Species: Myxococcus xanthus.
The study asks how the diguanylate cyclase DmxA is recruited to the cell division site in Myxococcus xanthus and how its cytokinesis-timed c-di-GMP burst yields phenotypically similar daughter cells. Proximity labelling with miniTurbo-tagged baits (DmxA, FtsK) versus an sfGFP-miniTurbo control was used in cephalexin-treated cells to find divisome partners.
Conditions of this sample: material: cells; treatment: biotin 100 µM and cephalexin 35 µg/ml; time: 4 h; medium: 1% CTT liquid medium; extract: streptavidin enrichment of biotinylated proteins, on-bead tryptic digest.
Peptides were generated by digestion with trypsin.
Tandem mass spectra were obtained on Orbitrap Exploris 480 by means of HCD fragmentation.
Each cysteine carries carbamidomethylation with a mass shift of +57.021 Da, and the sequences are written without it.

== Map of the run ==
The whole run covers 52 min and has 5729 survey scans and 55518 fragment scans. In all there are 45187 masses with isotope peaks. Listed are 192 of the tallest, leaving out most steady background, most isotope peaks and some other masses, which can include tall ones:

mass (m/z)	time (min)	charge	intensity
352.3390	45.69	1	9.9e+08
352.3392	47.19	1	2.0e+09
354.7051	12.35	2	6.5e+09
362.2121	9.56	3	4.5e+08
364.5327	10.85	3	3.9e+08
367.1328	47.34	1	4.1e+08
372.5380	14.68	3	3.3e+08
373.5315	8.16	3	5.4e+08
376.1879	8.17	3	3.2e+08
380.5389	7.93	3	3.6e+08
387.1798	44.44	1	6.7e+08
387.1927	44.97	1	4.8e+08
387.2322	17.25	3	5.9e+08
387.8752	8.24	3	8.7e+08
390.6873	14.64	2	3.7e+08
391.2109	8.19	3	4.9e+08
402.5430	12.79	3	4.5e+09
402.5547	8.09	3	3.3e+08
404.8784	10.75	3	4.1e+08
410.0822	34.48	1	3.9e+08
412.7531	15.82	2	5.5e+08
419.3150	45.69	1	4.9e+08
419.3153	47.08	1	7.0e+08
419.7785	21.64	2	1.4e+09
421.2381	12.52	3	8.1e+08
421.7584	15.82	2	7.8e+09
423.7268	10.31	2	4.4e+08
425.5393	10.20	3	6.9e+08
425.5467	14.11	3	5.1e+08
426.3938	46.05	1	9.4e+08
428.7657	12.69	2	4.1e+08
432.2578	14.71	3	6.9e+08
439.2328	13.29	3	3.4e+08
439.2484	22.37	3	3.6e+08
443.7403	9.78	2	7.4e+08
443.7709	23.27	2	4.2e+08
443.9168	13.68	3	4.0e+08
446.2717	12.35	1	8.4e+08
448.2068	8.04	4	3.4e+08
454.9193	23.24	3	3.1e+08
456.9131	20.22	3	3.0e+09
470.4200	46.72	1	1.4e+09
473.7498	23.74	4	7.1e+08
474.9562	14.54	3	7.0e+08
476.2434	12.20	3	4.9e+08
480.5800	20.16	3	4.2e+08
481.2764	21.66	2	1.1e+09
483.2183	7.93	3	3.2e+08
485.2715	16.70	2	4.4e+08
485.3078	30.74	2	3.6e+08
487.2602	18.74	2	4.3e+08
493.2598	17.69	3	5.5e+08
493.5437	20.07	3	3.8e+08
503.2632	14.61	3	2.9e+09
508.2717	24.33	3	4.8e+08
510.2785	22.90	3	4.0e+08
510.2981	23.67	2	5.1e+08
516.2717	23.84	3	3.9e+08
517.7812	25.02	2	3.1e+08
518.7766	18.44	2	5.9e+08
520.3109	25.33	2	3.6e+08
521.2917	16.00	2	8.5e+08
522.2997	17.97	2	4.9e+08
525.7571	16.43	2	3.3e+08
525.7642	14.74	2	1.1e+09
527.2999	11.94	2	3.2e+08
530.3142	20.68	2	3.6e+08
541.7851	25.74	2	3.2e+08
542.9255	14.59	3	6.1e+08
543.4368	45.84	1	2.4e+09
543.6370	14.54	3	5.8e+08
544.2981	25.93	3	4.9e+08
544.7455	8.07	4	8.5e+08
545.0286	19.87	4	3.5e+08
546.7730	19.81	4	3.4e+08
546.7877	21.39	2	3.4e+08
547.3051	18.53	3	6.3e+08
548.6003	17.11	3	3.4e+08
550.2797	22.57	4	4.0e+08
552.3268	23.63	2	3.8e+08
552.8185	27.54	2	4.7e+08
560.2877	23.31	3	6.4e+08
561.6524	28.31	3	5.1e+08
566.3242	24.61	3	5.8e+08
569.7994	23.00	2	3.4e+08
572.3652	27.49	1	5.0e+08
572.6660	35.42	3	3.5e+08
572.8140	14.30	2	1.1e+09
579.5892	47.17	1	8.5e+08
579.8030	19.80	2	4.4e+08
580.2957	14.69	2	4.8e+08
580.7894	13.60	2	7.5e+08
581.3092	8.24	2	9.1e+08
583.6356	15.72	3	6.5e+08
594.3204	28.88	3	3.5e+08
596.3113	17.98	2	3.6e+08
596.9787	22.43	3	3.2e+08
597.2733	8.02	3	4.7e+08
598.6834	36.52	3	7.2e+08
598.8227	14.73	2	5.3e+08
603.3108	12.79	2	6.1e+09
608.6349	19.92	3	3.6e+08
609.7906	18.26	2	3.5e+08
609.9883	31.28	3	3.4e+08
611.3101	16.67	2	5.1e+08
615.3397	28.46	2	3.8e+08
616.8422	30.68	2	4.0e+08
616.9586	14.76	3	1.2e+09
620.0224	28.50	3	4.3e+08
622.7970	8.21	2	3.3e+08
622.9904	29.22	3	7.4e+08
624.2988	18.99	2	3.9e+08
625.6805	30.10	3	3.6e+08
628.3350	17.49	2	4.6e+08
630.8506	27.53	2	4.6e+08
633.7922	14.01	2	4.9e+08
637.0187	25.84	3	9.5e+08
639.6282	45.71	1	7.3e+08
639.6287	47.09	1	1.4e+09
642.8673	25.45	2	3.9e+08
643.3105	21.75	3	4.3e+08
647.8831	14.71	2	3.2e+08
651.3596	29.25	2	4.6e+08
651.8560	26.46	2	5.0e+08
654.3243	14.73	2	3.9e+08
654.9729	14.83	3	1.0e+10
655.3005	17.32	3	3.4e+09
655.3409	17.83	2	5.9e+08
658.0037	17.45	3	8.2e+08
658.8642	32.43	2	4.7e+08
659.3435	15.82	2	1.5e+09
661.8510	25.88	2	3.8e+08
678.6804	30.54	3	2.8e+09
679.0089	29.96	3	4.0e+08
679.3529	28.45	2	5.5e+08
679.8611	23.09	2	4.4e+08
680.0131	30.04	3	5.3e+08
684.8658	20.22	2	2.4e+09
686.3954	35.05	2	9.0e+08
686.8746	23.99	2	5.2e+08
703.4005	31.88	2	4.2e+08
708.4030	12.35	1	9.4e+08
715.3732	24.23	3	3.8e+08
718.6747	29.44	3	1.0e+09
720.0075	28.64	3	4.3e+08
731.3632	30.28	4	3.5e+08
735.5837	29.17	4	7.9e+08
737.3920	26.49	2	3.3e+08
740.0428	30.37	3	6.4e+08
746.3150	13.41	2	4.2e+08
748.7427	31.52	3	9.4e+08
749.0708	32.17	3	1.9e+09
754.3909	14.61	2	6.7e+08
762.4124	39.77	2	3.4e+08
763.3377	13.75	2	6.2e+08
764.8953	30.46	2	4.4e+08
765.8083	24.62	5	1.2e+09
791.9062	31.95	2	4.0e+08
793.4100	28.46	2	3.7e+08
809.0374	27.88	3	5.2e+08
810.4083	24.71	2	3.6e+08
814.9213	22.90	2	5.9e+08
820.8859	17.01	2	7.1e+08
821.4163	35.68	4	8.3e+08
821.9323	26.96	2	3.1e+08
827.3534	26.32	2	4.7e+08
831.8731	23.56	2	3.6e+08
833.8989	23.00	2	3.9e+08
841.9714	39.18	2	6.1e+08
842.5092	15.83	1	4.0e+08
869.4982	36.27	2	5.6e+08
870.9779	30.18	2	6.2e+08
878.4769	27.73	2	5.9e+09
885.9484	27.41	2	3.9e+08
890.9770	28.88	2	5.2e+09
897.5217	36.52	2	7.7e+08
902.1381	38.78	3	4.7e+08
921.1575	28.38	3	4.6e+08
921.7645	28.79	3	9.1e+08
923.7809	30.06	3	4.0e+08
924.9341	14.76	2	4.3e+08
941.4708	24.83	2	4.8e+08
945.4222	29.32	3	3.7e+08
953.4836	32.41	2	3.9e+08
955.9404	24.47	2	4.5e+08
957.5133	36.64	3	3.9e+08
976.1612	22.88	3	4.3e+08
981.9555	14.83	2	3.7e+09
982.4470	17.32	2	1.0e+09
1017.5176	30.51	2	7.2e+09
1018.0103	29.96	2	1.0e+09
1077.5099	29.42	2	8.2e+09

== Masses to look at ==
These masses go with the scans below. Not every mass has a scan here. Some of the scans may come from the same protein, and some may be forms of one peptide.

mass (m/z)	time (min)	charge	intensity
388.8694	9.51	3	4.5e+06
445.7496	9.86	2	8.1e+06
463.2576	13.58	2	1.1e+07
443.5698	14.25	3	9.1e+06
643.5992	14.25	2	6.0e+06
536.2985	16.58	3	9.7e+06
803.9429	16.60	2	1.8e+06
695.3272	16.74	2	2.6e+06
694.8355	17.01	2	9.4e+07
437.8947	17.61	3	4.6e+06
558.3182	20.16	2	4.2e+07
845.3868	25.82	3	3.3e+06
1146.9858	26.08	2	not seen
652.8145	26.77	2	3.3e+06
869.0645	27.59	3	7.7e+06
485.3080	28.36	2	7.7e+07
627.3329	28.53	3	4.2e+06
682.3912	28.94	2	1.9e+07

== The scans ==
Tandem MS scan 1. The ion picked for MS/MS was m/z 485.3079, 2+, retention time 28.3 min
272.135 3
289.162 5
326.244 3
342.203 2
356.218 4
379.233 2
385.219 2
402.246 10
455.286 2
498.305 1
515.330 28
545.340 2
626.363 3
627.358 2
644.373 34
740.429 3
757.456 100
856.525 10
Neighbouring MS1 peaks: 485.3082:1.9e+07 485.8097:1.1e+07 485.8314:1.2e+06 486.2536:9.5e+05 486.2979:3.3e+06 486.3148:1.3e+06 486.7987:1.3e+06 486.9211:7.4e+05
Interpretation: LVLELLNR
Est. probability: 0.99
From: Lon protease 2 (lon2, P36774)
Annotation:
289.162,y2
402.246,y3
515.330,y4
644.373,y5
757.456,y6
379.233,y6²⁺
856.525,y7
326.244,b3
455.286,b4
272.135,y2-NH3
385.219,y3-NH3
498.305,y4-NH3
626.363,y5-H2O
740.429,y6-NH3
342.203,int(VLE)
356.218,int(LEL)

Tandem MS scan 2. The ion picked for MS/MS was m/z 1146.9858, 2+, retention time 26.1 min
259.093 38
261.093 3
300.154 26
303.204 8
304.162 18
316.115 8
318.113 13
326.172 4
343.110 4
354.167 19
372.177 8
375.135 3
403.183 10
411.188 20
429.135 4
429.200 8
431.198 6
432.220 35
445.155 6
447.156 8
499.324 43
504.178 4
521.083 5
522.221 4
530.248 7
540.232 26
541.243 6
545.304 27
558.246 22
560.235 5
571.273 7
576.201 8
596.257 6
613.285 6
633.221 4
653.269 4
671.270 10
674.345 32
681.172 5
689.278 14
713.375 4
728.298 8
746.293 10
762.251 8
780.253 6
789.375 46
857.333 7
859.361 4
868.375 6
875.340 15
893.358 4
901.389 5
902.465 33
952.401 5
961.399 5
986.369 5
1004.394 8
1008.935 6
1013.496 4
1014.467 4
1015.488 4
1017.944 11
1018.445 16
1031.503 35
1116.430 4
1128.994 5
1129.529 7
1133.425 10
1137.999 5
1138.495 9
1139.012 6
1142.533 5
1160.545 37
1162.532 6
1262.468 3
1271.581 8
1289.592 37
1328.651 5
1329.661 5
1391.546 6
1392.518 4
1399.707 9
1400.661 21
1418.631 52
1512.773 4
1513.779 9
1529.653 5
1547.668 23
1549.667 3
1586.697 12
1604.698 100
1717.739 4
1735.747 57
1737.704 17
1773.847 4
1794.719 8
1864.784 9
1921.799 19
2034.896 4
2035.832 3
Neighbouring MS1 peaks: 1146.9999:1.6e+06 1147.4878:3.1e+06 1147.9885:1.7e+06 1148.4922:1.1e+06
Interpretation: EELGEMGEEEEELDELQER
Est. probability: 0.99
From: Lon protease 2 (lon2, P36774)
Annotation:
304.162,y2
432.220,y3
545.304,y4
674.345,y5
789.375,y6
902.465,y7
1031.503,y8
1160.545,y9
1289.592,y10
1418.631,y11
1547.668,y12
1604.698,y13
1735.747,y14
868.375,y14²⁺
1864.784,y15
1921.799,y16
961.399,y16²⁺
2034.896,y17
1017.944,y17²⁺
259.093,b2
372.177,b3
429.200,b4
558.246,b5
689.278,b6
746.293,b7
875.340,b8
1004.394,b9
1133.425,b10
1262.468,b11
1013.496,y8-H2O
1014.467,y8-NH3
1142.533,y9-H2O
1271.581,y10-H2O
1529.653,y12-H2O
1586.697,y13-H2O
1717.739,y14-H2O
859.361,y14-H2O²⁺
952.401,y16-H2O²⁺
1008.935,y17-H2O²⁺
354.167,b3-H2O
411.188,b4-H2O
540.232,b5-H2O
671.270,b6-H2O
728.298,b7-H2O
857.333,b8-H2O
986.369,b9-H2O
530.248,a5
1137.999,precursor-H2O²⁺
1138.495,precursor-NH3²⁺
261.093,int(EM)
300.154,int(ELG)
316.115,int(GEE)
318.113,int(GEM)
375.135,int(GEMG)
431.198,int(LGEM)
445.155,int(GEEE)
447.156,int(EMGE)
1018.445,y17²⁺+i

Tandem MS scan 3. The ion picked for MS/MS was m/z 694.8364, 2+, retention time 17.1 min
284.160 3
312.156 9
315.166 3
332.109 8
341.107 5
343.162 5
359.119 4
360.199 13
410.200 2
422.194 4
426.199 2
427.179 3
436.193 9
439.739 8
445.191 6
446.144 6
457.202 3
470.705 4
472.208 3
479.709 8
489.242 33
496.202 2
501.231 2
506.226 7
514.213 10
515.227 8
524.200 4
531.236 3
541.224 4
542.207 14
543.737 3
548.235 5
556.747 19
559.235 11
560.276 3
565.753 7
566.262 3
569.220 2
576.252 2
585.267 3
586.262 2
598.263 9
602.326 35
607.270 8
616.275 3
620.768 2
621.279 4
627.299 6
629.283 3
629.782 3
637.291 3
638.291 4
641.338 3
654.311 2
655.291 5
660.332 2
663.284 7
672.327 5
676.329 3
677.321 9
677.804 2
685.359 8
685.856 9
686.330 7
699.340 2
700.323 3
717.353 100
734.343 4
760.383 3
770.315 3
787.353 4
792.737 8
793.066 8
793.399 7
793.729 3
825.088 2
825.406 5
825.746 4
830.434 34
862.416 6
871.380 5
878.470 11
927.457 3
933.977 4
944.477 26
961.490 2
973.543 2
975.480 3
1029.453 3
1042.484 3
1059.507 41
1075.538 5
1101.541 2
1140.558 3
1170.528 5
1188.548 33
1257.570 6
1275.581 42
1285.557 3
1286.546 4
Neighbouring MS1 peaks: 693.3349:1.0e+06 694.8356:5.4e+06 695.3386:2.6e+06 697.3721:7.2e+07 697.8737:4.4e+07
Interpretation: ISEDNLDIENAR
Est. probability: 0.50
Competing matches: LSEDNLDIENAR (0.50)
Mass alone cannot separate the I and L versions.
From: Lon protease 2 (lon2, P36774)
Annotation for the leading candidate:
360.199,y3
489.242,y4
602.326,y5
717.353,y6
830.434,y7
944.477,y8
1059.507,y9
1188.548,y10
1275.581,y11
638.291,y11²⁺
445.191,b4
559.235,b5
672.327,b6
787.353,b7
472.208,y4-NH3
699.340,y6-H2O
700.323,y6-NH3
927.457,y8-NH3
1042.484,y9-NH3
1170.528,y10-H2O
586.262,y10-NH3²⁺
1257.570,y11-H2O
629.283,y11-H2O²⁺
629.782,y11-NH3²⁺
312.156,b3-H2O
427.179,b4-H2O
541.224,b5-H2O
542.207,b5-NH3
654.311,b6-H2O
655.291,b6-NH3
770.315,b7-NH3
686.330,precursor-NH3²⁺
332.109,int(SED)
341.107,int(EDN-H2O)
343.162,int(DNL)
359.119,int(EDN)

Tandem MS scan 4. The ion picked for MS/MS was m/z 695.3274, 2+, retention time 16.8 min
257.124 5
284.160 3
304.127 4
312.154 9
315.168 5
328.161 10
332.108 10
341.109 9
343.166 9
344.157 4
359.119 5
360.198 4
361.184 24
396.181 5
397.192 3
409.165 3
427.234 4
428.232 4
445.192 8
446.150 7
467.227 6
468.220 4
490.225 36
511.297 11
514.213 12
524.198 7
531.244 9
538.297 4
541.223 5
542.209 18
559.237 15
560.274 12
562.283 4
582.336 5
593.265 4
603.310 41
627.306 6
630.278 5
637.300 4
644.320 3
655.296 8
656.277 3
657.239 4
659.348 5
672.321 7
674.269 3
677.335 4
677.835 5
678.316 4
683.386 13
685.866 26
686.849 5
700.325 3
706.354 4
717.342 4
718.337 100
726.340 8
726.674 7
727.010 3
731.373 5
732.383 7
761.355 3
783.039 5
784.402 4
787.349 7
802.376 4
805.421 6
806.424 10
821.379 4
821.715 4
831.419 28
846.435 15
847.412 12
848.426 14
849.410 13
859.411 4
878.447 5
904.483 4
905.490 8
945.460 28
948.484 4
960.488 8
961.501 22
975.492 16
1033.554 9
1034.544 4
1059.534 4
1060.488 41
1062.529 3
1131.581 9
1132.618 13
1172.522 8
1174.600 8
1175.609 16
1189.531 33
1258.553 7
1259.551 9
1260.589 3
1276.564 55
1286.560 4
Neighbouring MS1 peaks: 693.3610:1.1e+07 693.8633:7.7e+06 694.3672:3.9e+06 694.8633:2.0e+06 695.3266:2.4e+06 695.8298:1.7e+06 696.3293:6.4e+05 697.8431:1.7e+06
Interpretation: ISEDNLDIEN[Deamidated]AR
Est. probability: 0.45
Competing matches: LSEDNLDIEN[Deamidated]AR (0.45)
Mass alone cannot separate the I and L versions.
From: Lon protease 2 (lon2, P36774)
Annotation for the leading candidate:
361.184,y3
490.225,y4
603.310,y5
718.337,y6
831.419,y7
945.460,y8
1060.488,y9
1189.531,y10
1276.564,y11
445.192,b4
559.237,b5
672.321,b6
787.349,b7
344.157,y3-NH3
700.325,y6-H2O
1258.553,y11-H2O
1259.551,y11-NH3
630.278,y11-NH3²⁺
312.154,b3-H2O
541.223,b5-H2O
542.209,b5-NH3
655.296,b6-NH3
531.244,a5
644.320,a6
332.108,int(SED)
341.109,int(EDN-H2O)
359.119,int(EDN)
446.150,int(SEDN)

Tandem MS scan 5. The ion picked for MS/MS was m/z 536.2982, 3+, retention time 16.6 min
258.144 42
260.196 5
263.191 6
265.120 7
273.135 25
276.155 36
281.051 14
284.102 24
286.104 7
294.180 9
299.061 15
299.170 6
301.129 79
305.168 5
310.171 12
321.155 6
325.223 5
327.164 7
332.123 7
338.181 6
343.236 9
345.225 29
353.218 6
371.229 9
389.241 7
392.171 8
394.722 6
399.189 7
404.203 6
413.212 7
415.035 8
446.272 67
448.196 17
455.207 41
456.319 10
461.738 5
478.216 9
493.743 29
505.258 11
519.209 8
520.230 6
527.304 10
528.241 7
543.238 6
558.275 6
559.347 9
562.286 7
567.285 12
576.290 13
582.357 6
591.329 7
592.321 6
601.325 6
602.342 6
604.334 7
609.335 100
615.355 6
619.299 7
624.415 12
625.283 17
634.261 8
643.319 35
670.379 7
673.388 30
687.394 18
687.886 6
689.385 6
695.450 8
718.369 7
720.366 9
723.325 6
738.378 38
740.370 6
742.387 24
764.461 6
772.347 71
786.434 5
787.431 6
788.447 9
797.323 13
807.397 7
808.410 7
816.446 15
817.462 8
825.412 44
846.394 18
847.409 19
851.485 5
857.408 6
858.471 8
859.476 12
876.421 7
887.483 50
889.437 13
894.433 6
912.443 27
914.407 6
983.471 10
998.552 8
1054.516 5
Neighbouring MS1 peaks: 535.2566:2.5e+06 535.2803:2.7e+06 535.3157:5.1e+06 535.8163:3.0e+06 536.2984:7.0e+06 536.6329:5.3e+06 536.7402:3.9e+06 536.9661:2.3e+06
Interpretation: LKTIPAASSEYTVAR
Est. probability: 0.99
From: Lon protease 2 (lon2, P36774)
Annotation:
345.225,y3
446.272,y4
609.335,y5
305.168,y5²⁺
738.378,y6
825.412,y7
413.212,y7²⁺
912.443,y8
983.471,y9
1054.516,y10
576.290,y11²⁺
343.236,b3
456.319,b4
624.415,b6
695.450,b7
998.552,b10
591.329,y5-H2O
720.366,y6-H2O
807.397,y7-H2O
404.203,y7-H2O²⁺
894.433,y8-H2O
567.285,y11-H2O²⁺
325.223,b3-H2O
764.461,b8-H2O
327.164,int(PAAS)
353.218,int(IPAA)
543.238,int(PAASSE)
Probable co-eluting peptide: YHFFSDEK (2+, m/z 536.74): y2 276.155, b2 301.129, b3 448.196, y4 478.216, y5 625.283, y6 772.347, b6 797.323

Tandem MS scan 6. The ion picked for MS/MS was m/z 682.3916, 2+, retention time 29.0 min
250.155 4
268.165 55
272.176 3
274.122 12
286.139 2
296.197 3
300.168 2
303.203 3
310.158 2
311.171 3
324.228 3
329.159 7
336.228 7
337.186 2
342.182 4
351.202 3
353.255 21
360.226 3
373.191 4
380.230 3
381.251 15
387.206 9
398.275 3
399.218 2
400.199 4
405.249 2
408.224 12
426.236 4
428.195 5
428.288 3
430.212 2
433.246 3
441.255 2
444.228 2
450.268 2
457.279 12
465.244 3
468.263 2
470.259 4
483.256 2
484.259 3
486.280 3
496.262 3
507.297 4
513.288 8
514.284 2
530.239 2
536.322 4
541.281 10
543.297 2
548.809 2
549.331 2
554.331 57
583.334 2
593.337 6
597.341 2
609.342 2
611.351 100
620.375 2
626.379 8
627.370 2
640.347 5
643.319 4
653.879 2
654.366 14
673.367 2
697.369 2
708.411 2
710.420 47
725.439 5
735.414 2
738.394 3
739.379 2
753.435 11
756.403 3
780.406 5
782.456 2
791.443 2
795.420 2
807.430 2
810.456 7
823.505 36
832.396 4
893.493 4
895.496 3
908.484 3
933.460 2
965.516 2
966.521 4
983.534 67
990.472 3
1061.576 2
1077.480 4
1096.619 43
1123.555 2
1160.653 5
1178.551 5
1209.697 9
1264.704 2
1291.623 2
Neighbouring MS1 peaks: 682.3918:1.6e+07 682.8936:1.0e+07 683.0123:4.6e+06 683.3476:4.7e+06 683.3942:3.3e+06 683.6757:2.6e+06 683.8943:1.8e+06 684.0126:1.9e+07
Interpretation: GPILCLVGPPGVGK
Est. probability: 0.99
From: Lon protease 2 (lon2, P36774)
Annotation:
303.203,y3
360.226,y4
457.279,y5
554.331,y6
611.351,y7
710.420,y8
823.505,y9
983.534,y10
1096.619,y11
548.809,y11²⁺
1209.697,y12
653.879,y13²⁺
268.165,b3
381.251,b4
541.281,b5
654.366,b6
753.435,b7
810.456,b8
1061.576,b11
1160.653,b12
250.155,b3-H2O
353.255,a4
513.288,a5
725.439,a7
782.456,a8
274.122,int(LC)
311.171,int(PGVG)
324.228,int(PIL)
351.202,int(VGPP)
373.191,int(CLV)
387.206,int(ILC)
408.224,int(PPGVG)
430.212,int(CLVG)
484.259,int(PILC)
597.341,int(PILCL)

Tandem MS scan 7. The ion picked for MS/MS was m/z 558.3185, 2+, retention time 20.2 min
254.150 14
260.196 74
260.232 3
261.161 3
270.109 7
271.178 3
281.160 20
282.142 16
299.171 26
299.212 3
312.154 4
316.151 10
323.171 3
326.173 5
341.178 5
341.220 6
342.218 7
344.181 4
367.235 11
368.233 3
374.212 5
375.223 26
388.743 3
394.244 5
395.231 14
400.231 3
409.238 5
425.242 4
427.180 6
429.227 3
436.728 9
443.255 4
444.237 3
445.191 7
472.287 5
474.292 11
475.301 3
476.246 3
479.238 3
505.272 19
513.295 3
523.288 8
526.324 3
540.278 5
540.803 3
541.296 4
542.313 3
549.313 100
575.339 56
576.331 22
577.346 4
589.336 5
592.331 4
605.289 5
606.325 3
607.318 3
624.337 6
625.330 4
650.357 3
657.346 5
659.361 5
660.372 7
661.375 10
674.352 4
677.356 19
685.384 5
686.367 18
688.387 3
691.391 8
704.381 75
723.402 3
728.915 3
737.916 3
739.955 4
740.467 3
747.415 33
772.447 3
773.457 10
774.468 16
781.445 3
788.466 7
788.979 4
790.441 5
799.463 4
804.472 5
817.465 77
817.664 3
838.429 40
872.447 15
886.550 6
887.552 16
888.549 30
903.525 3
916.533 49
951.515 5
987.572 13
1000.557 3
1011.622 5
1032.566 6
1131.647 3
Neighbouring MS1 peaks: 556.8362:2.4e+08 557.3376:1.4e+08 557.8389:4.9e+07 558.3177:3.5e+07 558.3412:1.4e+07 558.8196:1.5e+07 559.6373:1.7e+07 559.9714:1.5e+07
Interpretation: QAVLETVDLK
Est. probability: 0.99
From: Lon protease 2 (lon2, P36774)
Annotation:
260.196,y2
375.223,y3
474.292,y4
575.339,y5
704.381,y6
817.465,y7
409.238,y7²⁺
916.533,y8
987.572,y9
299.171,b3
541.296,b5
686.367,y6-H2O
344.181,y6-NH3²⁺
400.231,y7-H2O²⁺
281.160,b3-H2O
282.142,b3-NH3
394.244,b4-H2O
395.231,b4-NH3
523.288,b5-H2O
624.337,b6-H2O
723.402,b7-H2O
838.429,b8-H2O
951.515,b9-H2O
271.178,a3
549.313,precursor-H2O²⁺
316.151,int(TVD)
445.191,int(ETVD)
Probable co-eluting peptide: VLLHNNLPGLESQGGK (3+, m/z 559.31): y5 476.246, b5 577.346, y6 605.289, b6 691.391, b7 804.472, y9 872.447

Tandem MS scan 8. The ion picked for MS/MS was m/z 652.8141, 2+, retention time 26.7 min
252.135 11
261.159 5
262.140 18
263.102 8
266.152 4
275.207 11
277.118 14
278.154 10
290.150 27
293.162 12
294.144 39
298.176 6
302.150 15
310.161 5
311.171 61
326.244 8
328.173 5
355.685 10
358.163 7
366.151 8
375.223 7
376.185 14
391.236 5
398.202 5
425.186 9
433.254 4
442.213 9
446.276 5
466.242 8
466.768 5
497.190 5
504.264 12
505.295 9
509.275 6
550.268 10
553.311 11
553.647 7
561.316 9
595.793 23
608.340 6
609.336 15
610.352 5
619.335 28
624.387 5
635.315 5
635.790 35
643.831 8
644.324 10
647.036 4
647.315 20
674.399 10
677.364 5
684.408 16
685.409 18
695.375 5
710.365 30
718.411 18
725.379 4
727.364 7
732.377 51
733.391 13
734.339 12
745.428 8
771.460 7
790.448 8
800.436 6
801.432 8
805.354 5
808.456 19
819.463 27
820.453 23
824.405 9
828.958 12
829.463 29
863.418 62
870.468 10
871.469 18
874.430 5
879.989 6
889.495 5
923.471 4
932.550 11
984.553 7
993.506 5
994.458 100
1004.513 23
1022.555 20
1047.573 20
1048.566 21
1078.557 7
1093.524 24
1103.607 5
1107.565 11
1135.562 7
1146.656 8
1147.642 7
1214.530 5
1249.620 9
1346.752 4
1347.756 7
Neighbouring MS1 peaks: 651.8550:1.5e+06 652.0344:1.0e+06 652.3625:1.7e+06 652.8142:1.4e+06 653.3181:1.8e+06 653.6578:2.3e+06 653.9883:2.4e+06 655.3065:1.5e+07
Interpretation: NPVMMLDEIDK
Est. probability: 0.99
From: Lon protease 2 (lon2, P36774)
Annotation:
262.140,y2
375.223,y3
504.264,y4
732.377,y6
863.418,y7
994.458,y8
1093.524,y9
595.793,y10²⁺
311.171,b3
442.213,b4
293.162,b3-H2O
294.144,b3-NH3
425.186,b4-NH3
358.163,int(LDE)
Probable co-eluting peptide: VPTPNVSLVDLTVNTEKK (3+, m/z 652.03): y2 275.207, b3 298.176, y4 505.295, b5 509.275, b6 608.340, b7 695.375, y6 718.411, b8 808.456, y7 819.463, b10 1022.555, y9 1047.573, y12 1346.752

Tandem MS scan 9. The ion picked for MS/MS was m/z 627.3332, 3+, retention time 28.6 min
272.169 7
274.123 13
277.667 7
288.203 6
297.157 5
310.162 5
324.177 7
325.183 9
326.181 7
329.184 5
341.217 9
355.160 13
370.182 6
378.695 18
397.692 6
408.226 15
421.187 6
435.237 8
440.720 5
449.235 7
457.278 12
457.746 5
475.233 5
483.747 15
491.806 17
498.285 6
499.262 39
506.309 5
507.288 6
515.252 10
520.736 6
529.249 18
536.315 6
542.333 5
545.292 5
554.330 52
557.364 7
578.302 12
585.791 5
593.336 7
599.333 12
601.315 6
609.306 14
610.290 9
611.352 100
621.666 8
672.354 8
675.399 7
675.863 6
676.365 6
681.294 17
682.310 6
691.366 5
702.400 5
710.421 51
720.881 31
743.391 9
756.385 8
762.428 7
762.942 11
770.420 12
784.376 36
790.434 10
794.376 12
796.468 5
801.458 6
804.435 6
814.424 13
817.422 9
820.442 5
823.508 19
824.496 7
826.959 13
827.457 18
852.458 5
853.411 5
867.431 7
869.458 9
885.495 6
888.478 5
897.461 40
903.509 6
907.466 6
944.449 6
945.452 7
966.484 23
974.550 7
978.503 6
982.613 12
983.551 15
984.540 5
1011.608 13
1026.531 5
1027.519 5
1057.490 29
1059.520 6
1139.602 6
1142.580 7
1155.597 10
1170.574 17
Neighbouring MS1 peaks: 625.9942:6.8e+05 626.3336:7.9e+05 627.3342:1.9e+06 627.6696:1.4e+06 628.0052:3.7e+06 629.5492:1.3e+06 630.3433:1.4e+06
Compared with scan 6, the neutral mass is about 516.21 Da heavier. Shared peaks include that scan's y5, y6, y7, y8 and y9. Moved by the same mass: that scan's b3 to 784.376 (b7 here), b4 to 897.461 (b8 here), b5 to 1057.490 (b9 here), b6 to 1170.574 (b10 here).
Interpretation: NDMRGPILCLVGPPGVGK
Est. probability: 0.90
From: Lon protease 2 (lon2, P36774)
Annotation:
457.278,y5
554.330,y6
277.667,y6²⁺
611.352,y7
710.421,y8
823.508,y9
784.376,b7
897.461,b8
449.235,b8²⁺
1057.490,b9
529.249,b9²⁺
1170.574,b10
585.791,b10²⁺
440.720,b8-NH3²⁺
520.736,b9-NH3²⁺
756.385,a7
1142.580,a10
621.666,precursor-NH3³⁺
408.226,int(PPGVG)

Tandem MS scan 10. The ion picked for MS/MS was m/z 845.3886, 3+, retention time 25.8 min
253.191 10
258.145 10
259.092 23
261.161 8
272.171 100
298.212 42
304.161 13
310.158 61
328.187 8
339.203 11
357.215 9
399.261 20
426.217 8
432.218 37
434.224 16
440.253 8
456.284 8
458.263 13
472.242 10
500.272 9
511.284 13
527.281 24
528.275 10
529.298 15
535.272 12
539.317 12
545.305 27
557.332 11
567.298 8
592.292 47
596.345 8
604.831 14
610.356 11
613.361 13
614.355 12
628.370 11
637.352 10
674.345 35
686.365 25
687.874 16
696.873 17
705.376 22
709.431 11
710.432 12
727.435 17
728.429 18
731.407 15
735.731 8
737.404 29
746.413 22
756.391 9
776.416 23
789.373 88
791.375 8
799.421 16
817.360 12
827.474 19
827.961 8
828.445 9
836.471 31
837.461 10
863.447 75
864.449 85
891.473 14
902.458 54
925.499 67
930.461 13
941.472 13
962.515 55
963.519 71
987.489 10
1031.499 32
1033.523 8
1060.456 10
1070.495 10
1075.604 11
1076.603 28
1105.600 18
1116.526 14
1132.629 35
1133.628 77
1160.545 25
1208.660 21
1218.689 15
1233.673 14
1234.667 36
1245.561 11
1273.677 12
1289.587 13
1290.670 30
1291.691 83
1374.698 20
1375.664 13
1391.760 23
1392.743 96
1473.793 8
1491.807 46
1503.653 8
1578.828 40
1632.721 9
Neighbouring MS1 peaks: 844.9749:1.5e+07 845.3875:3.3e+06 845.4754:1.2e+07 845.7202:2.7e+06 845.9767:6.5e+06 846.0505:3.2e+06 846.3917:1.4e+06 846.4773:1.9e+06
Compared with scan 2, this peptide measures about 241.19 Da heavier. Recurring here: that scan's y3, y4, y5, y6, y7, y8, y9 and y10. Shifted by that mass: scan 2's b2 to 500.272 (b4 here), b3 to 613.361 (b5 here), b5 to 799.421 (b7 here), b6 to 930.461 (b8 here), b7 to 987.489 (b9 here).
Interpretation: IKEELGEMGEEEEELDELQER
Est. probability: 0.99
From: Lon protease 2 (lon2, P36774)
Annotation:
304.161,y2
432.218,y3
545.305,y4
674.345,y5
789.373,y6
902.458,y7
1031.499,y8
1160.545,y9
1289.587,y10
500.272,b4
613.361,b5
799.421,b7
930.461,b8
987.489,b9
1116.526,b10
1245.561,b11
1503.653,b13
528.275,y4-NH3

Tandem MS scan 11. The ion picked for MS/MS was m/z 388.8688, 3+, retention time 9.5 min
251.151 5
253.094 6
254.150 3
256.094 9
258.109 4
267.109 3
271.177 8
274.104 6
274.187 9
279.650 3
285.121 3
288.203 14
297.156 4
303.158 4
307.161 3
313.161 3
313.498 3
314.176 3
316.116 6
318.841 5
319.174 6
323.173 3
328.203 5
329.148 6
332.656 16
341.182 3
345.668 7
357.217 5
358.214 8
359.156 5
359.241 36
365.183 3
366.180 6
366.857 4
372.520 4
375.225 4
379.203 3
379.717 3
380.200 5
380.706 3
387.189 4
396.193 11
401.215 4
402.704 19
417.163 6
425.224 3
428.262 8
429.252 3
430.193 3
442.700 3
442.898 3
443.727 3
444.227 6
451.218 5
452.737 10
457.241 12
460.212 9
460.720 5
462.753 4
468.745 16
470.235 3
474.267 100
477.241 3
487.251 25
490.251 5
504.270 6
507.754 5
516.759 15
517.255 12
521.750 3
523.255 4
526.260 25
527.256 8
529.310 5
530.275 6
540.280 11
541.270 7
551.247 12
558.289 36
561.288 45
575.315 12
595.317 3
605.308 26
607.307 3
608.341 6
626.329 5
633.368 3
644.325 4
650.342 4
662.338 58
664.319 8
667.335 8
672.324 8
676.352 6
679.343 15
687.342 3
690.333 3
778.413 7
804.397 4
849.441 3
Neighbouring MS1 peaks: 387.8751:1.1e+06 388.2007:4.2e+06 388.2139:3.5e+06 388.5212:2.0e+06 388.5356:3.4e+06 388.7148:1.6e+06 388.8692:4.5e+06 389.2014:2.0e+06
Interpretation: IDSAVKGEMSK
Est. probability: 0.90
From: Lon protease 2 (lon2, P36774)
Annotation:
365.183,y3
551.247,y5
679.343,y6
778.413,y7
849.441,y8
425.224,y8²⁺
468.745,y9²⁺
526.260,y10²⁺
387.189,b4
380.706,y7-H2O²⁺
517.255,y10-H2O²⁺
Probable co-eluting peptide: KTQEAMNAIR (3+, m/z 387.87): y2 288.203, y3 359.241, b4 487.251, b5 558.289, y7 804.397

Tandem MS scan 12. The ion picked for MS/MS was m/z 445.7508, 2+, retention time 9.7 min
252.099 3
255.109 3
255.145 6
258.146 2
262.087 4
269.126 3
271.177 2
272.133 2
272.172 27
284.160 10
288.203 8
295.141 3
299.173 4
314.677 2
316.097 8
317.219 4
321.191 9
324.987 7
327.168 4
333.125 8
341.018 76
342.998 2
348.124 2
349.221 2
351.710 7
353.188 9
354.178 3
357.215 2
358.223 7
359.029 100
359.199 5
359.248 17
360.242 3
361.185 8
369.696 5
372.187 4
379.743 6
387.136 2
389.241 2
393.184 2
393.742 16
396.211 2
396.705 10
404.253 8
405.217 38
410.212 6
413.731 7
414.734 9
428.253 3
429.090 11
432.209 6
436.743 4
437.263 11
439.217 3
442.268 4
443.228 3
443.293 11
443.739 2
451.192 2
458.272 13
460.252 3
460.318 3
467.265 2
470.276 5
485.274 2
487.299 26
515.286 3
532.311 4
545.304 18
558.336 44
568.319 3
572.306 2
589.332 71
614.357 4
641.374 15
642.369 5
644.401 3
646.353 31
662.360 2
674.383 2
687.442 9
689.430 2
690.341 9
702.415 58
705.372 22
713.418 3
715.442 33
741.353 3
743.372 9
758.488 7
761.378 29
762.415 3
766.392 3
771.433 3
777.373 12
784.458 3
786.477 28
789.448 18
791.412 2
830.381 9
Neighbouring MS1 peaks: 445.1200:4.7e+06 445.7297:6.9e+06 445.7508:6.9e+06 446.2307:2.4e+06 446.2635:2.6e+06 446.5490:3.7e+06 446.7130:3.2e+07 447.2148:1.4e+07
Interpretation: TSLGQSVAK
Est. probability: 0.99
From: Lon protease 2 (lon2, P36774)
Annotation:
317.219,y3
404.253,y4
532.311,y5
589.332,y6
702.415,y7
351.710,y7²⁺
789.448,y8
515.286,y5-NH3
258.146,y5-NH3²⁺
572.306,y6-NH3
771.433,y8-H2O
284.160,b3-H2O
436.743,precursor-H2O²⁺
Probable co-eluting peptide: MDTSVSPR (2+, m/z 446.71): y2 272.172, b3 348.124, y4 458.272, y5 545.304, y6 646.353, y7 761.378

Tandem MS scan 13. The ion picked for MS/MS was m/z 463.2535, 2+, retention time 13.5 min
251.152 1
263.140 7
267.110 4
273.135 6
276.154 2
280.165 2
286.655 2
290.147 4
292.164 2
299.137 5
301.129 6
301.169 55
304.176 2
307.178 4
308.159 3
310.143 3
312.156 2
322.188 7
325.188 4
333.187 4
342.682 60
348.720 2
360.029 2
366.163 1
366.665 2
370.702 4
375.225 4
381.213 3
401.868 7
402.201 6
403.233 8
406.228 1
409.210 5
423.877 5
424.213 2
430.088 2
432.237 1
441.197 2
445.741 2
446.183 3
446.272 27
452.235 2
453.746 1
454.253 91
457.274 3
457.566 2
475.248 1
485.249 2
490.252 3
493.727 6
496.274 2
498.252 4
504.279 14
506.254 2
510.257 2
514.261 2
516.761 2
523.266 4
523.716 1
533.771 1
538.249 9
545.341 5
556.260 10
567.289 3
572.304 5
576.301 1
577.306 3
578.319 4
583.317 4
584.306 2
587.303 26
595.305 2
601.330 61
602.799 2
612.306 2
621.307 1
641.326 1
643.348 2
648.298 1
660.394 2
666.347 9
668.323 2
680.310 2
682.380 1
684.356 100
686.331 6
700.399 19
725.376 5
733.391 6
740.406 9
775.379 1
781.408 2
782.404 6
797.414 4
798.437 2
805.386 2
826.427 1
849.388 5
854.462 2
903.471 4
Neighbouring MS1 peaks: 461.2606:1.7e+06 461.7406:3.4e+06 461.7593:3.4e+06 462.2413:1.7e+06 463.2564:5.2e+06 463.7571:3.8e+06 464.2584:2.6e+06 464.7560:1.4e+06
Interpretation: AGLPPDVEK
Est. probability: 0.99
From: Lon protease 2 (lon2, P36774)
Annotation:
276.154,y2
375.225,y3
490.252,y4
587.303,y5
684.356,y6
342.682,y6²⁺
854.462,y8
666.347,y6-H2O
312.156,int(PDV)
409.210,int(PPDV)
441.197,int(PDVE)
538.249,int(PPDVE)
Probable co-eluting peptide: QPVPTLDR (2+, m/z 463.26): y2 290.147, b3 325.188, y3 403.233, y4 504.279, y5 601.330, y6 700.399

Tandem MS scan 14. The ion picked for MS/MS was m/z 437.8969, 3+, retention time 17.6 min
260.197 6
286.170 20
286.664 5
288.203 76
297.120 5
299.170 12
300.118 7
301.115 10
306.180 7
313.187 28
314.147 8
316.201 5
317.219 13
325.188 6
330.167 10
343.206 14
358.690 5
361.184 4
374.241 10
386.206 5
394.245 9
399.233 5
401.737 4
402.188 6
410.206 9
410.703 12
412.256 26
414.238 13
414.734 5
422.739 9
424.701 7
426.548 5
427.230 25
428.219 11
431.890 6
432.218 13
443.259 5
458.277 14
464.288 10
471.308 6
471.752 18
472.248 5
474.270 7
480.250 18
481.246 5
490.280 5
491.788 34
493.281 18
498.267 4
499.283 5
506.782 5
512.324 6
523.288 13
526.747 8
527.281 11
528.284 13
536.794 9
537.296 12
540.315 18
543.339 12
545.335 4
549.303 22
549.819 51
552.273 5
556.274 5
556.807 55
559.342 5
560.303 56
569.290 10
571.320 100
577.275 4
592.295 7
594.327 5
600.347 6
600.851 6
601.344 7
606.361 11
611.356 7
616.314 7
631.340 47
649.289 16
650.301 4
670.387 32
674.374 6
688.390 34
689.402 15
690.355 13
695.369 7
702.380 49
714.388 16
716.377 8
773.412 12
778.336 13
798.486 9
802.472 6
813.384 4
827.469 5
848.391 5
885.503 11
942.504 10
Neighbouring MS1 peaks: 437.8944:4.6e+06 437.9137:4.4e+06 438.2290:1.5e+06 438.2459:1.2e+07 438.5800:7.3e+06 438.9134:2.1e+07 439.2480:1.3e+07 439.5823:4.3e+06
Interpretation: [Gln->pyro-Glu]-QQLDKDHFGIK
Est. probability: 0.90
From: Lon protease 2 (lon2, P36774)
Annotation:
260.197,y2
317.219,y3
464.288,y4
601.344,y5
716.377,y6
358.690,y6²⁺
422.739,y7²⁺
480.250,y8²⁺
536.794,y9²⁺
848.391,b7
424.701,b7²⁺
526.747,b9²⁺
528.284,y9-NH3²⁺
325.188,a3
431.890,precursor-H2O³⁺
432.218,precursor-NH3³⁺
Probable co-eluting peptide: LNAQLAAAGENIK (3+, m/z 438.25): b3 299.170, y3 374.241, b4 427.230, b5 540.315, y5 560.303, b6 611.356, y6 631.340, y7 702.380, y8 773.412

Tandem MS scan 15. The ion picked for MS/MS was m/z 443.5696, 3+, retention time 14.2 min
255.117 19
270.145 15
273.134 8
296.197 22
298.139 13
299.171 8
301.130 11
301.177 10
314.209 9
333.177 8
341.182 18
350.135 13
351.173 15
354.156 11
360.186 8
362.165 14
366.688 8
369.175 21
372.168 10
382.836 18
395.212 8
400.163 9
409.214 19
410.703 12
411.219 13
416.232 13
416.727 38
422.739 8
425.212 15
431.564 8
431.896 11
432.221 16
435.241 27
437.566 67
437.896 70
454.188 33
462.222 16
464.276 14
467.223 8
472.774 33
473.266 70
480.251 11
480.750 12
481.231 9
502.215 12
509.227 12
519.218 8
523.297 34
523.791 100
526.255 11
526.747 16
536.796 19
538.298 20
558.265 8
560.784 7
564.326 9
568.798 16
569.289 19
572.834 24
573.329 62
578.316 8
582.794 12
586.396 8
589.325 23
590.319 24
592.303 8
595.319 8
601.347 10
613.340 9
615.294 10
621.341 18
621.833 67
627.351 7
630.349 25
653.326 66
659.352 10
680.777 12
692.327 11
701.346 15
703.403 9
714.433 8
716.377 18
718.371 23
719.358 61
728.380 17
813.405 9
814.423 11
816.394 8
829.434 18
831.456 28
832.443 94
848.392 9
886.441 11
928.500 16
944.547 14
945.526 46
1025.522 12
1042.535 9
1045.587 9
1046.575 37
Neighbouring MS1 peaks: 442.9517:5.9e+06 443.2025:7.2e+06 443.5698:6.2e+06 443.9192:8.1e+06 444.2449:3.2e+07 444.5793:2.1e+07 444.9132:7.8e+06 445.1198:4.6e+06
Relative to scan 14, the neutral mass is about 17.02 Da heavier. Recurring here: that scan's y5, y6, y7²⁺, y8²⁺ and y9²⁺.
Interpretation: QQLDKDHFGIK
Est. probability: 0.90
From: Lon protease 2 (lon2, P36774)
Annotation:
601.347,y5
301.177,y5²⁺
716.377,y6
422.739,y7²⁺
480.251,y8²⁺
536.796,y9²⁺
613.340,b5
592.303,y10-NH3²⁺
467.223,b4-H2O
595.319,b5-H2O
848.392,b7-NH3
526.255,b9-H2O²⁺
526.747,b9-NH3²⁺
582.794,b10-H2O²⁺
437.566,precursor-H2O³⁺
437.896,precursor-NH3³⁺
480.750,y8²⁺+i
Probable co-eluting peptide: ANVTLLEKENAK (3+, m/z 443.92): y6 718.371, y7 831.456, y8 944.547, y9 1045.587

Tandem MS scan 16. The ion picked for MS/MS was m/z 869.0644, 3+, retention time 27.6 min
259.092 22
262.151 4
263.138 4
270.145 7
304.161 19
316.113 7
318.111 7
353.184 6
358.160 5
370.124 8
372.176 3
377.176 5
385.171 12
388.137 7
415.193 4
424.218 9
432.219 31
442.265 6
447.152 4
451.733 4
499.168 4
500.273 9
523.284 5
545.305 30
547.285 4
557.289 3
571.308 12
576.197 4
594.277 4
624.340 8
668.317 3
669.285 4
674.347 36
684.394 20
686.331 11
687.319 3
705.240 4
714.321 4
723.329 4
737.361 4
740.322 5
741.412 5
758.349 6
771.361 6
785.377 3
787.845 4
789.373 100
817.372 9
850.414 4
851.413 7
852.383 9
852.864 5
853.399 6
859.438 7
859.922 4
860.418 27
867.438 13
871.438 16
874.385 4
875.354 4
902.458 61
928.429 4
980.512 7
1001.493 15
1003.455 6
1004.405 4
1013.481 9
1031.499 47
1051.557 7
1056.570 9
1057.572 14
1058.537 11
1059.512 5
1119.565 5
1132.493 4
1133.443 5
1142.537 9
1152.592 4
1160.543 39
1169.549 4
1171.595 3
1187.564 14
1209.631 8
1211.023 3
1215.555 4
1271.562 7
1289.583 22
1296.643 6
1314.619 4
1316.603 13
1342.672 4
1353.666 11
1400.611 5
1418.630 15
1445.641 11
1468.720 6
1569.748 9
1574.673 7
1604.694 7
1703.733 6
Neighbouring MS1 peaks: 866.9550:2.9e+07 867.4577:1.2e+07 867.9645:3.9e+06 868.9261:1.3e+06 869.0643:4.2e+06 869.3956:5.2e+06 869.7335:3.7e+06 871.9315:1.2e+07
Against scan 10, the neutral mass is about 71.03 Da heavier. Recurring here: that scan's y3, y4, y5, y6, y7, y8, y9 and y10. Moved by the same mass: that scan's b4 to 571.308 (b5 here), b5 to 684.394 (b6 here), b8 to 1001.493 (b9 here), b10 to 1187.564 (b11 here), b11 to 1316.603 (b12 here).
Interpretation: AIKEELGEMGEEEEELDELQER
Est. probability: 0.99
From: Lon protease 2 (lon2, P36774)
Annotation:
304.161,y2
432.219,y3
545.305,y4
674.347,y5
789.373,y6
902.458,y7
451.733,y7²⁺
1031.499,y8
1160.543,y9
1289.583,y10
1418.630,y11
1604.694,y13
1211.023,y20²⁺
442.265,b4
571.308,b5
684.394,b6
741.412,b7
1001.493,b9
1187.564,b11
594.277,b11²⁺
1316.603,b12
1445.641,b13
723.329,b13²⁺
1574.673,b14
787.845,b14²⁺
1703.733,b15
415.193,y3-NH3
771.361,y6-H2O
1013.481,y8-H2O
1142.537,y9-H2O
1271.562,y10-H2O
1400.611,y11-H2O
1169.549,b11-H2O
714.321,b13-H2O²⁺
259.092,int(EE)
316.113,int(GEE)
318.111,int(GEM)
358.160,int(ELD)
370.124,int(EEE-H2O)
372.176,int(EEL)
388.137,int(EEE)
447.152,int(EMGE)
500.273,int(IKEE)

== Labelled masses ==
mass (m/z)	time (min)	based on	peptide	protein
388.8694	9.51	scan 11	IDSAVKGEMSK	lon2
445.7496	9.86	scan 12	TSLGQSVAK	lon2
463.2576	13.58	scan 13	AGLPPDVEK	lon2
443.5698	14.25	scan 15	QQLDKDHFGIK	lon2
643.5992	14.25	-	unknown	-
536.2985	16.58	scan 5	LKTIPAASSEYTVAR	lon2
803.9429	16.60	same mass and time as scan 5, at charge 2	LKTIPAASSEYTVAR	lon2
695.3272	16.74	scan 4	ISEDNLDIEN[Deamidated]AR (I or L uncertain)	lon2
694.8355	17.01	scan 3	ISEDNLDIENAR (I or L uncertain)	lon2
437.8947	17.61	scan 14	[Gln->pyro-Glu]-QQLDKDHFGIK	lon2
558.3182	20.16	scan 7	QAVLETVDLK	lon2
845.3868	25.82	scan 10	IKEELGEMGEEEEELDELQER	lon2
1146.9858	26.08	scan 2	EELGEMGEEEEELDELQER	lon2
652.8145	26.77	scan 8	NPVMMLDEIDK	lon2
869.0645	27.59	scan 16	AIKEELGEMGEEEEELDELQER	lon2
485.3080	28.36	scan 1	LVLELLNR	lon2
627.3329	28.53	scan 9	NDMRGPILCLVGPPGVGK	lon2
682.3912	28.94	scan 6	GPILCLVGPPGVGK	lon2

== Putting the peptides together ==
- Scans 1, 2, 3, 4, 5, 6, 7, 8, 9, 10, 11, 12, 13, 14, 15 and 16: 14 peptides of Lon protease 2 (lon2, P36774). These scans cover residues 204-213, 218-225, 236-246, 259-280, 284-292, 301-315, 329-351, 368-394 and 440-450 of its 827 residues.